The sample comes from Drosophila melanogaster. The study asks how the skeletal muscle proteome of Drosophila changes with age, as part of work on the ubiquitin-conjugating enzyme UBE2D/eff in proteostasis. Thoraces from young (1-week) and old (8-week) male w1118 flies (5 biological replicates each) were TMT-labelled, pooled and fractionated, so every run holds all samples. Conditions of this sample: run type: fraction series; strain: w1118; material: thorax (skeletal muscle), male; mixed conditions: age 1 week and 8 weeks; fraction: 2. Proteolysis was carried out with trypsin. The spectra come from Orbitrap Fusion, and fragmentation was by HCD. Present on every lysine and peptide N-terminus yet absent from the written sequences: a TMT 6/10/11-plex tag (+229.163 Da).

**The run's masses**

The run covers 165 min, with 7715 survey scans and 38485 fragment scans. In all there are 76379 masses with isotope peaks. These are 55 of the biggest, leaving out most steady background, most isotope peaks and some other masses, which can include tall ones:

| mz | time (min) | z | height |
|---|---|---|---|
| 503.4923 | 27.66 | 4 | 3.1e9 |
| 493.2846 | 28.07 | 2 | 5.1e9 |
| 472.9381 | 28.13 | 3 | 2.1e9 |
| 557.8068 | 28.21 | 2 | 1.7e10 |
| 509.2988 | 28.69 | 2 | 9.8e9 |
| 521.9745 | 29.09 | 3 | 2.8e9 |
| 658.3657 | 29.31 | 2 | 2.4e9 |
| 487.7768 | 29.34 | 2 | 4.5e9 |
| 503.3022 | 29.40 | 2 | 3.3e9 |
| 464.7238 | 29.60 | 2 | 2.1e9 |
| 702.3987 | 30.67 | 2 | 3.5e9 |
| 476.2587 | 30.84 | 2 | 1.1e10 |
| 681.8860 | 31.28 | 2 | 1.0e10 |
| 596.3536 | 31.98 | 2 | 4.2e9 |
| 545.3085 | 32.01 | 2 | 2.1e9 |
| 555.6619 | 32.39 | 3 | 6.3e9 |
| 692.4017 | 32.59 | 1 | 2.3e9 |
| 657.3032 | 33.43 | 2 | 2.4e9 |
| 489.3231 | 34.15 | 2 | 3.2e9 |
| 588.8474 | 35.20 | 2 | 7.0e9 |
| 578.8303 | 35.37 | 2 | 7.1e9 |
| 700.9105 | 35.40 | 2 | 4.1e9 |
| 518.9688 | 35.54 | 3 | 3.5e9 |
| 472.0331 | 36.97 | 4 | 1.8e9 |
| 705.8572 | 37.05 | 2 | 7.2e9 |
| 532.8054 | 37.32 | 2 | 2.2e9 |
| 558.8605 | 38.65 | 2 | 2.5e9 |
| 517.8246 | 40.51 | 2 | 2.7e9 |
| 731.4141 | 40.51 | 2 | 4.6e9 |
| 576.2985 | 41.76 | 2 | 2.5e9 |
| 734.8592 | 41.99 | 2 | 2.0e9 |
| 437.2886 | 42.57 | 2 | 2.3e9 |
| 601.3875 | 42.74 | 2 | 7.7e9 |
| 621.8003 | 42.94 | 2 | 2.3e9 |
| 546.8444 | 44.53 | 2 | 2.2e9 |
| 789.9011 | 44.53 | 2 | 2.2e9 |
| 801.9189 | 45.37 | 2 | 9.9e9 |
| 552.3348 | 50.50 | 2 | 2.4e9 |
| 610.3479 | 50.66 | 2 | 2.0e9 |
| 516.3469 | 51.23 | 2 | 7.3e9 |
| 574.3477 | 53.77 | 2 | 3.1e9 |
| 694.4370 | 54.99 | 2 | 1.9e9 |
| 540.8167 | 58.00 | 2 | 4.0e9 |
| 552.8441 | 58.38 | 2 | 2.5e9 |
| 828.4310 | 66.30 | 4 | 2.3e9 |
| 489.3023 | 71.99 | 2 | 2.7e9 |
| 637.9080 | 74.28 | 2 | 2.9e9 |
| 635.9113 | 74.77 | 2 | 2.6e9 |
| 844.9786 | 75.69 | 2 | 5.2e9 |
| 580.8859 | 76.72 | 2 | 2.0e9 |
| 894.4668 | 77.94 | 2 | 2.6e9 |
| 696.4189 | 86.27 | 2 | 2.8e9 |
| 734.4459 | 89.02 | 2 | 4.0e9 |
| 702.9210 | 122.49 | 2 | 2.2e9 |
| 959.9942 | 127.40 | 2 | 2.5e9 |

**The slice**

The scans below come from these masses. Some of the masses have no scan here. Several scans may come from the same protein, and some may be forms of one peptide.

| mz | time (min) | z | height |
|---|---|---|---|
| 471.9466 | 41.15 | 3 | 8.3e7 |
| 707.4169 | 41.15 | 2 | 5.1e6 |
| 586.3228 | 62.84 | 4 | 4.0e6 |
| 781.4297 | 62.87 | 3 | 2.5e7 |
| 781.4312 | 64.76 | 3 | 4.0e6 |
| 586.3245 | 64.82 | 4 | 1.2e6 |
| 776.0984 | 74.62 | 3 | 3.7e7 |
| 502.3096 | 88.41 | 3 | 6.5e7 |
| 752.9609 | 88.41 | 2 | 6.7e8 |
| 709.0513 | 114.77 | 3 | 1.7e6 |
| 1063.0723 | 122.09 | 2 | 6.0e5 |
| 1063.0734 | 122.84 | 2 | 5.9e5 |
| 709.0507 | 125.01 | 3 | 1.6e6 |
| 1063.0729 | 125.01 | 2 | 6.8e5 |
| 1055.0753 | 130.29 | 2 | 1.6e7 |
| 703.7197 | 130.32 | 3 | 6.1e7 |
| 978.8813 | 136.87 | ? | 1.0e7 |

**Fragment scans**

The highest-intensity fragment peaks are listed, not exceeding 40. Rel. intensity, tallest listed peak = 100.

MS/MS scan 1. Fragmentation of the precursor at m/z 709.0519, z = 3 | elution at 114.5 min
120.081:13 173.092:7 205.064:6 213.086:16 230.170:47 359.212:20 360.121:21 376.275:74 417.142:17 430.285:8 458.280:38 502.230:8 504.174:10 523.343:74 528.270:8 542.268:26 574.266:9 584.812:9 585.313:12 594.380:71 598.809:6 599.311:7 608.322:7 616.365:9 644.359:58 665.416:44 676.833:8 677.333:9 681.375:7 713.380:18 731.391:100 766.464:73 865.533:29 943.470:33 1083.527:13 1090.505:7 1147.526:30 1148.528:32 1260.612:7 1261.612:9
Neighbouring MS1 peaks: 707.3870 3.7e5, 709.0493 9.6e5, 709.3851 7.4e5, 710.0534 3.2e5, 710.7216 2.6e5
Proposed sequence: EVWSPDM(ox)GLVTAAFK
Assignment confidence: 99%
Source protein: long-chain-fatty-acid--CoA ligase (Acsl, A0A0B4KFE4)
Annotated peaks:
| m/z | ion |
|---|---|
| 120.081 | imm F |
| 173.092 | internal TA |
| 205.064 | internal M(ox)G |
| 213.086 | internal PD |
| 230.170 | intact tag |
| 359.212 | b1+ |
| 360.121 | internal PDM(ox) |
| 376.275 | y1+ |
| 417.142 | internal PDM(ox)G |
| 430.285 | a2+ |
| 458.280 | b2+ |
| 523.343 | y2+ |
| 594.380 | y3+ |
| 616.365 | a3+ |
| 644.359 | b3+ |
| 665.416 | y4+ |
| 713.380 | b4-H2O+ |
| 731.391 | b4+ |
| 766.464 | y5+ |
| 865.533 | y6+ |
| 943.470 | b6+ |
| 1083.527 | b8-CH4SO+ |
| 1090.505 | b7+ |
| 1147.526 | b8+ |
| 1148.528 | b8+ isotope |
| 1260.612 | b9+ |
| 1261.612 | b9+ isotope |

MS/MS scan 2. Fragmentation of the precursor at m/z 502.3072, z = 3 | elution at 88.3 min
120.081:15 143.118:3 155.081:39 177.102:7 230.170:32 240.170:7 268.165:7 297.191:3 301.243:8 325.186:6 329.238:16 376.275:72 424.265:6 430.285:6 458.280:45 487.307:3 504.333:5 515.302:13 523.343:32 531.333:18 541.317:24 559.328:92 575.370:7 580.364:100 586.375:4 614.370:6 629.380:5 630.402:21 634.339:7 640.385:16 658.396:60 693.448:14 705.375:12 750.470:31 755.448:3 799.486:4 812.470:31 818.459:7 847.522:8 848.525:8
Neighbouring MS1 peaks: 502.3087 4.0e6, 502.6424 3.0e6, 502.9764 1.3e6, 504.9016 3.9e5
Proposed sequence: VETVPGLGFK
Assignment confidence: 99%
Source protein: LD23619p (Ude, Q961C4)
Annotated peaks:
| m/z | ion |
|---|---|
| 120.081 | imm F |
| 155.081 | internal PG |
| 230.170 | intact tag |
| 268.165 | internal PGL |
| 301.243 | a1+ |
| 325.186 | internal PGLG |
| 329.238 | b1+ |
| 376.275 | y1+ |
| 424.265 | y6++ |
| 430.285 | a2+ |
| 458.280 | b2+ |
| 523.343 | y2+ |
| 531.333 | a3+ |
| 541.317 | b3-H2O+ |
| 559.328 | b3+ |
| 580.364 | y3+ |
| 630.402 | a4+ |
| 640.385 | b4-H2O+ |
| 658.396 | b4+ |
| 693.448 | y4+ |
| 750.470 | y5+ |
| 755.448 | b5+ |
| 812.470 | b6+ |
| 847.522 | y6+ |
| 848.525 | y6+ isotope |
Probably mixed in: QFEALLAQK [z=3] - y2+ 504.333, y3+ 575.370, b3+ 634.339, b4+ 705.375, b5+ 818.459

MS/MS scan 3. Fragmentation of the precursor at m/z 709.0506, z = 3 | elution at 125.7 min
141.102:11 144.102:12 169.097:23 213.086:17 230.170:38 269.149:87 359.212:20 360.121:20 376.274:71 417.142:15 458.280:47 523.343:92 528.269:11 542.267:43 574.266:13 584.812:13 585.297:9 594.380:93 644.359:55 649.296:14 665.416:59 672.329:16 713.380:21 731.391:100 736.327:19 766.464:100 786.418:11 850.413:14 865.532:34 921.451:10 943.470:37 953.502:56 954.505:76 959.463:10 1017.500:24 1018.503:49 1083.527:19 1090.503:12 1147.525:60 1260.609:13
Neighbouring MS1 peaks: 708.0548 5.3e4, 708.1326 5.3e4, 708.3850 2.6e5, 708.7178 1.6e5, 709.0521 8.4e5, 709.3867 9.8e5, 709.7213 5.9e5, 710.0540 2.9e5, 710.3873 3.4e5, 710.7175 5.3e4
The same precursor as scan 1, but 11 min later. The peaks in common include that scan's b8+, b9+, y1+, y2+, y3+, y4+, y5+ and y6+.
Proposed sequence: EVWSPDM(ox)GLVTAAFK
Assignment confidence: 99%
Source protein: long-chain-fatty-acid--CoA ligase (Acsl, A0A0B4KFE4)
Annotated peaks:
| m/z | ion |
|---|---|
| 213.086 | internal PD |
| 230.170 | intact tag |
| 359.212 | b1+ |
| 360.121 | internal PDM(ox) |
| 376.274 | y1+ |
| 417.142 | internal PDM(ox)G |
| 458.280 | b2+ |
| 523.343 | y2+ |
| 594.380 | y3+ |
| 644.359 | b3+ |
| 665.416 | y4+ |
| 713.380 | b4-H2O+ |
| 731.391 | b4+ |
| 766.464 | y5+ |
| 865.532 | y6+ |
| 943.470 | b6+ |
| 1083.527 | b8-CH4SO+ |
| 1090.503 | b7+ |
| 1147.525 | b8+ |
| 1260.609 | b9+ |

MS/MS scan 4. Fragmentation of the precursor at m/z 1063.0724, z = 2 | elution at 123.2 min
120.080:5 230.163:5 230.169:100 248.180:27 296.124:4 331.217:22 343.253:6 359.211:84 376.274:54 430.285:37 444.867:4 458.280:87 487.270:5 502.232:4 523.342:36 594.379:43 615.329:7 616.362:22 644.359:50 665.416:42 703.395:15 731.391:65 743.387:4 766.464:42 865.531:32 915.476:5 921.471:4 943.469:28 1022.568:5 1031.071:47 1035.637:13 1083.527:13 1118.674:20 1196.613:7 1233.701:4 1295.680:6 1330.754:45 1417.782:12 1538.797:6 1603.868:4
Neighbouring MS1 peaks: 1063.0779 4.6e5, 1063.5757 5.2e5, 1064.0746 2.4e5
The same neutral mass as scan 3, at another charge, but 3 min earlier. Shared peaks include scan 3's b4+, b6+, y1+, y2+, y3+, y4+, y5+ and y6+.
Proposed sequence: EVWSPDM(ox)GLVTAAFK
Assignment confidence: 99%
Source protein: long-chain-fatty-acid--CoA ligase (Acsl, A0A0B4KFE4)
Annotated peaks:
| m/z | ion |
|---|---|
| 120.080 | imm F |
| 230.169 | intact tag |
| 331.217 | a1+ |
| 359.211 | b1+ |
| 376.274 | y1+ |
| 430.285 | a2+ |
| 458.280 | b2+ |
| 523.342 | y2+ |
| 594.379 | y3+ |
| 616.362 | a3+ |
| 644.359 | b3+ |
| 665.416 | y4+ |
| 703.395 | a4+ |
| 731.391 | b4+ |
| 766.464 | y5+ |
| 865.531 | y6+ |
| 915.476 | a6+ |
| 943.469 | b6+ |
| 1031.071 | precursor-CH4SO++ |
| 1035.637 | y8+ |
| 1083.527 | b8-CH4SO+ |
| 1118.674 | y9-CH4SO+ |
| 1196.613 | b9-CH4SO+ |
| 1233.701 | y10-CH4SO+ |
| 1295.680 | b10-CH4SO+ |
| 1330.754 | y11-CH4SO+ |
| 1417.782 | y12-CH4SO+ |
| 1538.797 | b13-CH4SO+ |
| 1603.868 | y13-CH4SO+ |

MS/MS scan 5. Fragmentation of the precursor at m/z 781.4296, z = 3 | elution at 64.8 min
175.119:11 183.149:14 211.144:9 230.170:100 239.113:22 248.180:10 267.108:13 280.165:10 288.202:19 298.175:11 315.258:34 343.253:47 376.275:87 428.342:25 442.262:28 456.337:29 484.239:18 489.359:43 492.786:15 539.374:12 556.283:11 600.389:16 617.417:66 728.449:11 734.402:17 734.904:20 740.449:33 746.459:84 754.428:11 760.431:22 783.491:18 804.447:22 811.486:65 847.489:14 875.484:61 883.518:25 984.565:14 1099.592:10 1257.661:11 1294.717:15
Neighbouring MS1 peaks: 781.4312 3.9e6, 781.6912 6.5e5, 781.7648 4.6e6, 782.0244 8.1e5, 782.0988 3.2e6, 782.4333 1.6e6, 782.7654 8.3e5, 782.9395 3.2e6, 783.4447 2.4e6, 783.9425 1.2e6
Proposed sequence: IIM(ox)SGGAPLSADTHEQIK
Assignment confidence: 99%
Source protein: long-chain-fatty-acid--CoA ligase (Acsl, A0A0B4KFE4)
Annotated peaks:
| m/z | ion |
|---|---|
| 183.149 | internal PL-CO |
| 211.144 | internal PL |
| 230.170 | intact tag |
| 239.113 | internal TH |
| 267.108 | internal HE |
| 280.165 | internal PLS-H2O |
| 298.175 | internal PLS |
| 315.258 | a1+ |
| 343.253 | b1+ |
| 376.275 | y1+ |
| 428.342 | a2+ |
| 442.262 | y5++ |
| 456.337 | b2+ |
| 484.239 | internal PLSAD |
| 489.359 | y2+ |
| 492.786 | y6++ |
| 539.374 | b3-CH4SO+ |
| 600.389 | y3-NH3+ |
| 617.417 | y3+ |
| 728.449 | y4-H2O+ |
| 734.402 | y11++ |
| 734.904 | y11++ isotope |
| 740.449 | b6-CH4SO+ |
| 746.459 | y4+ |
| 804.447 | b6+ |
| 811.486 | b7-CH4SO+ |
| 847.489 | a7+ |
| 875.484 | b7+ |
| 883.518 | y5+ |
| 984.565 | y6+ |
| 1099.592 | y7+ |
| 1257.661 | y9+ |
| 1294.717 | b12-CH4SO+ |

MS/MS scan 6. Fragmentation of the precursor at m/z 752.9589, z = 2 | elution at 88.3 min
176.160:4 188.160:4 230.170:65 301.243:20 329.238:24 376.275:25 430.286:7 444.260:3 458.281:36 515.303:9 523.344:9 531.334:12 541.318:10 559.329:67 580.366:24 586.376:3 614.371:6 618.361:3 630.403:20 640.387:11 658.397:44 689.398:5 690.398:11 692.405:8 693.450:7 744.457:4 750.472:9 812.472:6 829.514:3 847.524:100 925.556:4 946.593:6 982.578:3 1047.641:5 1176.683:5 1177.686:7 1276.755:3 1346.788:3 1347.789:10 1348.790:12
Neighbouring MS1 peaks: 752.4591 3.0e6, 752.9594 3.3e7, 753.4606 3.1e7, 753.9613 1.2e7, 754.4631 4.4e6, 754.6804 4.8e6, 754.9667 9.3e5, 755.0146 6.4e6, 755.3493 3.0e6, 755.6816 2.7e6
Same neutral mass as scan 2, at another charge and at about the same time. The peaks in common include scan 2's b4+, b6+, y1+, y2+, y3+, y4+, y5+ and y6+.
Proposed sequence: VETVPGLGFK
Assignment confidence: 99%
Source protein: LD23619p (Ude, Q961C4)
Annotated peaks:
| m/z | ion |
|---|---|
| 230.170 | intact tag |
| 301.243 | a1+ |
| 329.238 | b1+ |
| 376.275 | y1+ |
| 430.286 | a2+ |
| 458.281 | b2+ |
| 523.344 | y2+ |
| 531.334 | a3+ |
| 541.318 | b3-H2O+ |
| 559.329 | b3+ |
| 580.366 | y3+ |
| 630.403 | a4+ |
| 640.387 | b4-H2O+ |
| 658.397 | b4+ |
| 693.450 | y4+ |
| 750.472 | y5+ |
| 812.472 | b6+ |
| 847.524 | y6+ |
| 925.556 | b7+ |
| 946.593 | y7+ |
| 982.578 | b8+ |
| 1047.641 | y8+ |
| 1176.683 | y9+ |
| 1177.686 | y9+ isotope |

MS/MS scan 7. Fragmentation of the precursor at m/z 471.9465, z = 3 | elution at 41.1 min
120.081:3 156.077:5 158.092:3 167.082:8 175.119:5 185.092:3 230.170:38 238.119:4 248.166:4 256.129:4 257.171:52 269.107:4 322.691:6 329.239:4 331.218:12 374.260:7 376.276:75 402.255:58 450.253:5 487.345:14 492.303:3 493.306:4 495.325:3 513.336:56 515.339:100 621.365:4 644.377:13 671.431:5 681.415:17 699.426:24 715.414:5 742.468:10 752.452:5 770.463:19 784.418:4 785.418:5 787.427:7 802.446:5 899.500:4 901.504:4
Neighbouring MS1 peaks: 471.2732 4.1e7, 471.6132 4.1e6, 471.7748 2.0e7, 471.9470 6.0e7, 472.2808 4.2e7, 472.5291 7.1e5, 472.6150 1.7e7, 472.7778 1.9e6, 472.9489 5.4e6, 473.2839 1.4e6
Proposed sequence: TALPSAMHK
Assignment confidence: 99%
Source protein: Transmembrane 4 superfamily, isoform C (TM4SF, A0A0B4KFZ4)
Annotated peaks:
| m/z | ion |
|---|---|
| 167.082 | internal PS-H2O |
| 185.092 | internal PS |
| 230.170 | intact tag |
| 238.119 | internal PSA-H2O |
| 256.129 | internal PSA |
| 257.171 | y2++ |
| 269.107 | internal MH |
| 322.691 | y3++ |
| 331.218 | b1+ |
| 374.260 | a2+ |
| 376.276 | y1+ |
| 402.255 | b2+ |
| 450.253 | y6++ |
| 487.345 | a3+ |
| 495.325 | y2-H2O+ |
| 513.336 | y2+ |
| 515.339 | b3+ |
| 644.377 | y3+ |
| 671.431 | a5+ |
| 681.415 | b5-H2O+ |
| 699.426 | b5+ |
| 715.414 | y4+ |
| 742.468 | a6+ |
| 752.452 | b6-H2O+ |
| 770.463 | b6+ |
| 785.418 | y5-NH3+ |
| 802.446 | y5+ |
| 899.500 | y6+ |
| 901.504 | b7+ |

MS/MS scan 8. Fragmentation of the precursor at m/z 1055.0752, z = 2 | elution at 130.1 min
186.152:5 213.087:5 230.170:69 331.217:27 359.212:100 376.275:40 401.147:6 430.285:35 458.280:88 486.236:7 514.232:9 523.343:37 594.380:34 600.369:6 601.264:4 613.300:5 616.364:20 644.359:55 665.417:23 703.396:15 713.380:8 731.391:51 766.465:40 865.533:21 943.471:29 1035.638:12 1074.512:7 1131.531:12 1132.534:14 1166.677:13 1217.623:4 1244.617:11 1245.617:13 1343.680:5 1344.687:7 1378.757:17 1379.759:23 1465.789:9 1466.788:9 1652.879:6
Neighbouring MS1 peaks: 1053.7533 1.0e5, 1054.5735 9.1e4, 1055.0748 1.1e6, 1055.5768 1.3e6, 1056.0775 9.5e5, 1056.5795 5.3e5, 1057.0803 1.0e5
Relative to scan 3, the neutral mass is about 15.99 Da lighter. Shared peaks include scan 3's b4+, b6+, y1+, y2+, y3+, y4+, y5+ and y6+. Shifted by that mass: scan 3's b7+ to 1074.512, b8+ to 1131.531, b9+ to 1244.617.
Proposed sequence: EVWSPDMGLVTAAFK
Assignment confidence: 99%
Source protein: long-chain-fatty-acid--CoA ligase (Acsl, A0A0B4KFE4)
Annotated peaks:
| m/z | ion |
|---|---|
| 213.087 | internal PD |
| 230.170 | intact tag |
| 331.217 | a1+ |
| 359.212 | b1+ |
| 376.275 | y1+ |
| 401.147 | internal PDMG |
| 430.285 | a2+ |
| 458.280 | b2+ |
| 514.232 | internal PDMGL |
| 523.343 | y2+ |
| 594.380 | y3+ |
| 613.300 | internal PDMGLV |
| 616.364 | a3+ |
| 644.359 | b3+ |
| 665.417 | y4+ |
| 703.396 | a4+ |
| 713.380 | b4-H2O+ |
| 731.391 | b4+ |
| 766.465 | y5+ |
| 865.533 | y6+ |
| 943.471 | b6+ |
| 1035.638 | y8+ |
| 1074.512 | b7+ |
| 1131.531 | b8+ |
| 1132.534 | b8+ isotope |
| 1166.677 | y9+ |
| 1244.617 | b9+ |
| 1245.617 | b9+ isotope |
| 1343.680 | b10+ |
| 1344.687 | b10+ isotope |
| 1378.757 | y11+ |
| 1379.759 | y11+ isotope |
| 1465.789 | y12+ |
| 1466.788 | y12+ isotope |

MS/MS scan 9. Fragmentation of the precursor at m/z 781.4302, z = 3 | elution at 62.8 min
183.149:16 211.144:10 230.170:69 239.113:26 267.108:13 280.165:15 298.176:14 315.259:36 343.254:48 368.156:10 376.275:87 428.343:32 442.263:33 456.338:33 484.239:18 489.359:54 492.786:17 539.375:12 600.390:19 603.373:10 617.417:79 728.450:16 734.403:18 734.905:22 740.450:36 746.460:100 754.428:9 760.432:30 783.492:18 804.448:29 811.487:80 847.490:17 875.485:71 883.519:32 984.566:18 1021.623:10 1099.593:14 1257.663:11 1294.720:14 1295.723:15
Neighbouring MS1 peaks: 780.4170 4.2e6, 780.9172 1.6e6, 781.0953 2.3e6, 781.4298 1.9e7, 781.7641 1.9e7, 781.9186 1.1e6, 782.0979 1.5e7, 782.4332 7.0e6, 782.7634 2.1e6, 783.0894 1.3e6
The same precursor as scan 5, but 2 min earlier. The peaks in common include scan 5's y4+, y5+, y5++, y6+, y6++, y7+, y9+ and y11++.
Proposed sequence: IIM(ox)SGGAPLSADTHEQIK
Assignment confidence: 99%
Source protein: long-chain-fatty-acid--CoA ligase (Acsl, A0A0B4KFE4)
Annotated peaks:
| m/z | ion |
|---|---|
| 183.149 | internal PL-CO |
| 211.144 | internal PL |
| 230.170 | intact tag |
| 239.113 | internal TH |
| 267.108 | internal HE |
| 280.165 | internal PLS-H2O |
| 298.176 | internal PLS |
| 315.259 | a1+ |
| 343.254 | b1+ |
| 368.156 | internal THE |
| 376.275 | y1+ |
| 428.343 | a2+ |
| 442.263 | y5++ |
| 456.338 | b2+ |
| 484.239 | internal PLSAD |
| 489.359 | y2+ |
| 492.786 | y6++ |
| 539.375 | b3-CH4SO+ |
| 600.390 | y3-NH3+ |
| 603.373 | b3+ |
| 617.417 | y3+ |
| 728.450 | y4-H2O+ |
| 734.403 | y11++ |
| 734.905 | y11++ isotope |
| 740.450 | b6-CH4SO+ |
| 746.460 | y4+ |
| 804.448 | b6+ |
| 811.487 | b7-CH4SO+ |
| 847.490 | a7+ |
| 875.485 | b7+ |
| 883.519 | y5+ |
| 984.566 | y6+ |
| 1021.623 | b9-CH4SO+ |
| 1099.593 | y7+ |
| 1257.663 | y9+ |
| 1294.720 | b12-CH4SO+ |
| 1295.723 | b12-CH4SO+ isotope |

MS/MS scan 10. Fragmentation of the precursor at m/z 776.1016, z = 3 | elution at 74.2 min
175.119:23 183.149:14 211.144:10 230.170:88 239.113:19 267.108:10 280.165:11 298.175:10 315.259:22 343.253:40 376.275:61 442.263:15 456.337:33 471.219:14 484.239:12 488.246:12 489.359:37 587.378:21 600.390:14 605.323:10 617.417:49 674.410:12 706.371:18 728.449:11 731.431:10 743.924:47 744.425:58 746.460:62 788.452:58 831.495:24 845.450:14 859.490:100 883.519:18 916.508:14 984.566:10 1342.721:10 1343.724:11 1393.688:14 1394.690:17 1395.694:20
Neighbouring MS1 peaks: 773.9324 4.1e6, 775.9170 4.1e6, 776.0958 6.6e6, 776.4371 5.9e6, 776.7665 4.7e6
Compared with scan 5, the neutral mass is about 15.98 Da lighter. Recurring here: scan 5's b2+, y1+, y2+, y3+, y4+, y5+, y5++ and y6+. Moved by the same mass: that scan's b6+ to 788.452, b7+ to 859.490.
Proposed sequence: IIMSGGAPLSADTHEQIK
Assignment confidence: 99%
Source protein: long-chain-fatty-acid--CoA ligase (Acsl, A0A0B4KFE4)
Annotated peaks:
| m/z | ion |
|---|---|
| 183.149 | internal PL-CO |
| 211.144 | internal PL |
| 230.170 | intact tag |
| 239.113 | internal TH |
| 267.108 | internal HE |
| 280.165 | internal PLS-H2O |
| 298.175 | internal PLS |
| 315.259 | a1+ |
| 343.253 | b1+ |
| 376.275 | y1+ |
| 442.263 | y5++ |
| 456.337 | b2+ |
| 484.239 | internal PLSAD |
| 489.359 | y2+ |
| 587.378 | b3+ |
| 600.390 | y3-NH3+ |
| 617.417 | y3+ |
| 674.410 | b4+ |
| 728.449 | y4-H2O+ |
| 731.431 | b5+ |
| 746.460 | y4+ |
| 788.452 | b6+ |
| 831.495 | a7+ |
| 859.490 | b7+ |
| 883.519 | y5+ |
| 984.566 | y6+ |
| 1342.721 | b12+ |
| 1343.724 | b12+ isotope |

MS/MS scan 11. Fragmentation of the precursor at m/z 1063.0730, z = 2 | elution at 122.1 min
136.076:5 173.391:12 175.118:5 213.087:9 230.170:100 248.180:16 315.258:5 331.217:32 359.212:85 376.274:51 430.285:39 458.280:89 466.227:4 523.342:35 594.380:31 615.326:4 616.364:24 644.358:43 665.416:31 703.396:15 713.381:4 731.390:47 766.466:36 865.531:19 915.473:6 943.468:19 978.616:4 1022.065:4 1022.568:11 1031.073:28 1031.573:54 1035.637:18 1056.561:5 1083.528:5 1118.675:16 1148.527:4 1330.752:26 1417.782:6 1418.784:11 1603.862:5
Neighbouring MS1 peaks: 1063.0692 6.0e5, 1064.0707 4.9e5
Same precursor as scan 4. The peaks in common include scan 4's b6+, y1+, y2+, y3+, y4+, y5+, y6+ and y8+.
Proposed sequence: EVWSPDM(ox)GLVTAAFK
Assignment confidence: 99%
Source protein: long-chain-fatty-acid--CoA ligase (Acsl, A0A0B4KFE4)
Annotated peaks:
| m/z | ion |
|---|---|
| 213.087 | internal PD |
| 230.170 | intact tag |
| 331.217 | a1+ |
| 359.212 | b1+ |
| 376.274 | y1+ |
| 430.285 | a2+ |
| 458.280 | b2+ |
| 523.342 | y2+ |
| 594.380 | y3+ |
| 616.364 | a3+ |
| 644.358 | b3+ |
| 665.416 | y4+ |
| 703.396 | a4+ |
| 713.381 | b4-H2O+ |
| 731.390 | b4+ |
| 766.466 | y5+ |
| 865.531 | y6+ |
| 915.473 | a6+ |
| 943.468 | b6+ |
| 978.616 | y7+ |
| 1031.073 | precursor-CH4SO++ |
| 1031.573 | precursor-CH4SO++ isotope |
| 1035.637 | y8+ |
| 1083.528 | b8-CH4SO+ |
| 1118.675 | y9-CH4SO+ |
| 1330.752 | y11-CH4SO+ |
| 1417.782 | y12-CH4SO+ |
| 1603.862 | y13-CH4SO+ |

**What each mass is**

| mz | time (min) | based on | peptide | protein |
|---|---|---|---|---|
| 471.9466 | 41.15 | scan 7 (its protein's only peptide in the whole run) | TALPSAMHK | TM4SF (rests on one peptide) |
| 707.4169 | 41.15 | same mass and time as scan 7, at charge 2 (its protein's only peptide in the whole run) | TALPSAMHK | TM4SF (rests on one peptide) |
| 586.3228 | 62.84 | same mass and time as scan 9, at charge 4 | IIM(ox)SGGAPLSADTHEQIK | Acsl |
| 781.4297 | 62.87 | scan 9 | IIM(ox)SGGAPLSADTHEQIK | Acsl |
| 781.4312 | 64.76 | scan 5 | IIM(ox)SGGAPLSADTHEQIK | Acsl |
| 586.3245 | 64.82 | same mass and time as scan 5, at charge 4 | IIM(ox)SGGAPLSADTHEQIK | Acsl |
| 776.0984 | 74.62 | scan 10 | IIMSGGAPLSADTHEQIK | Acsl |
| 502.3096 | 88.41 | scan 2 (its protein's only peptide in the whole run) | VETVPGLGFK | Ude (rests on one peptide) |
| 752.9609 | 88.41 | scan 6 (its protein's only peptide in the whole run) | VETVPGLGFK | Ude (rests on one peptide) |
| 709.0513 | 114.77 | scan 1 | EVWSPDM(ox)GLVTAAFK | Acsl |
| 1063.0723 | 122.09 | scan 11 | EVWSPDM(ox)GLVTAAFK | Acsl |
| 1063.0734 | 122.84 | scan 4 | EVWSPDM(ox)GLVTAAFK | Acsl |
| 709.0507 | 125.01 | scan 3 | EVWSPDM(ox)GLVTAAFK | Acsl |
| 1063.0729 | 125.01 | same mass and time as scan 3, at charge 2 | EVWSPDM(ox)GLVTAAFK | Acsl |
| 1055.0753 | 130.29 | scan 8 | EVWSPDMGLVTAAFK | Acsl |
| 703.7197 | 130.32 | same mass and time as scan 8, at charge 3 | EVWSPDMGLVTAAFK | Acsl |
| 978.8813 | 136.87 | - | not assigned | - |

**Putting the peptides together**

- Scans 1, 3, 4, 5, 8, 9, 10 and 11: 2 peptides of long-chain-fatty-acid--CoA ligase (Acsl, A0A0B4KFE4). These scans cover residues 456-473 and 694-708 of its 728 residues.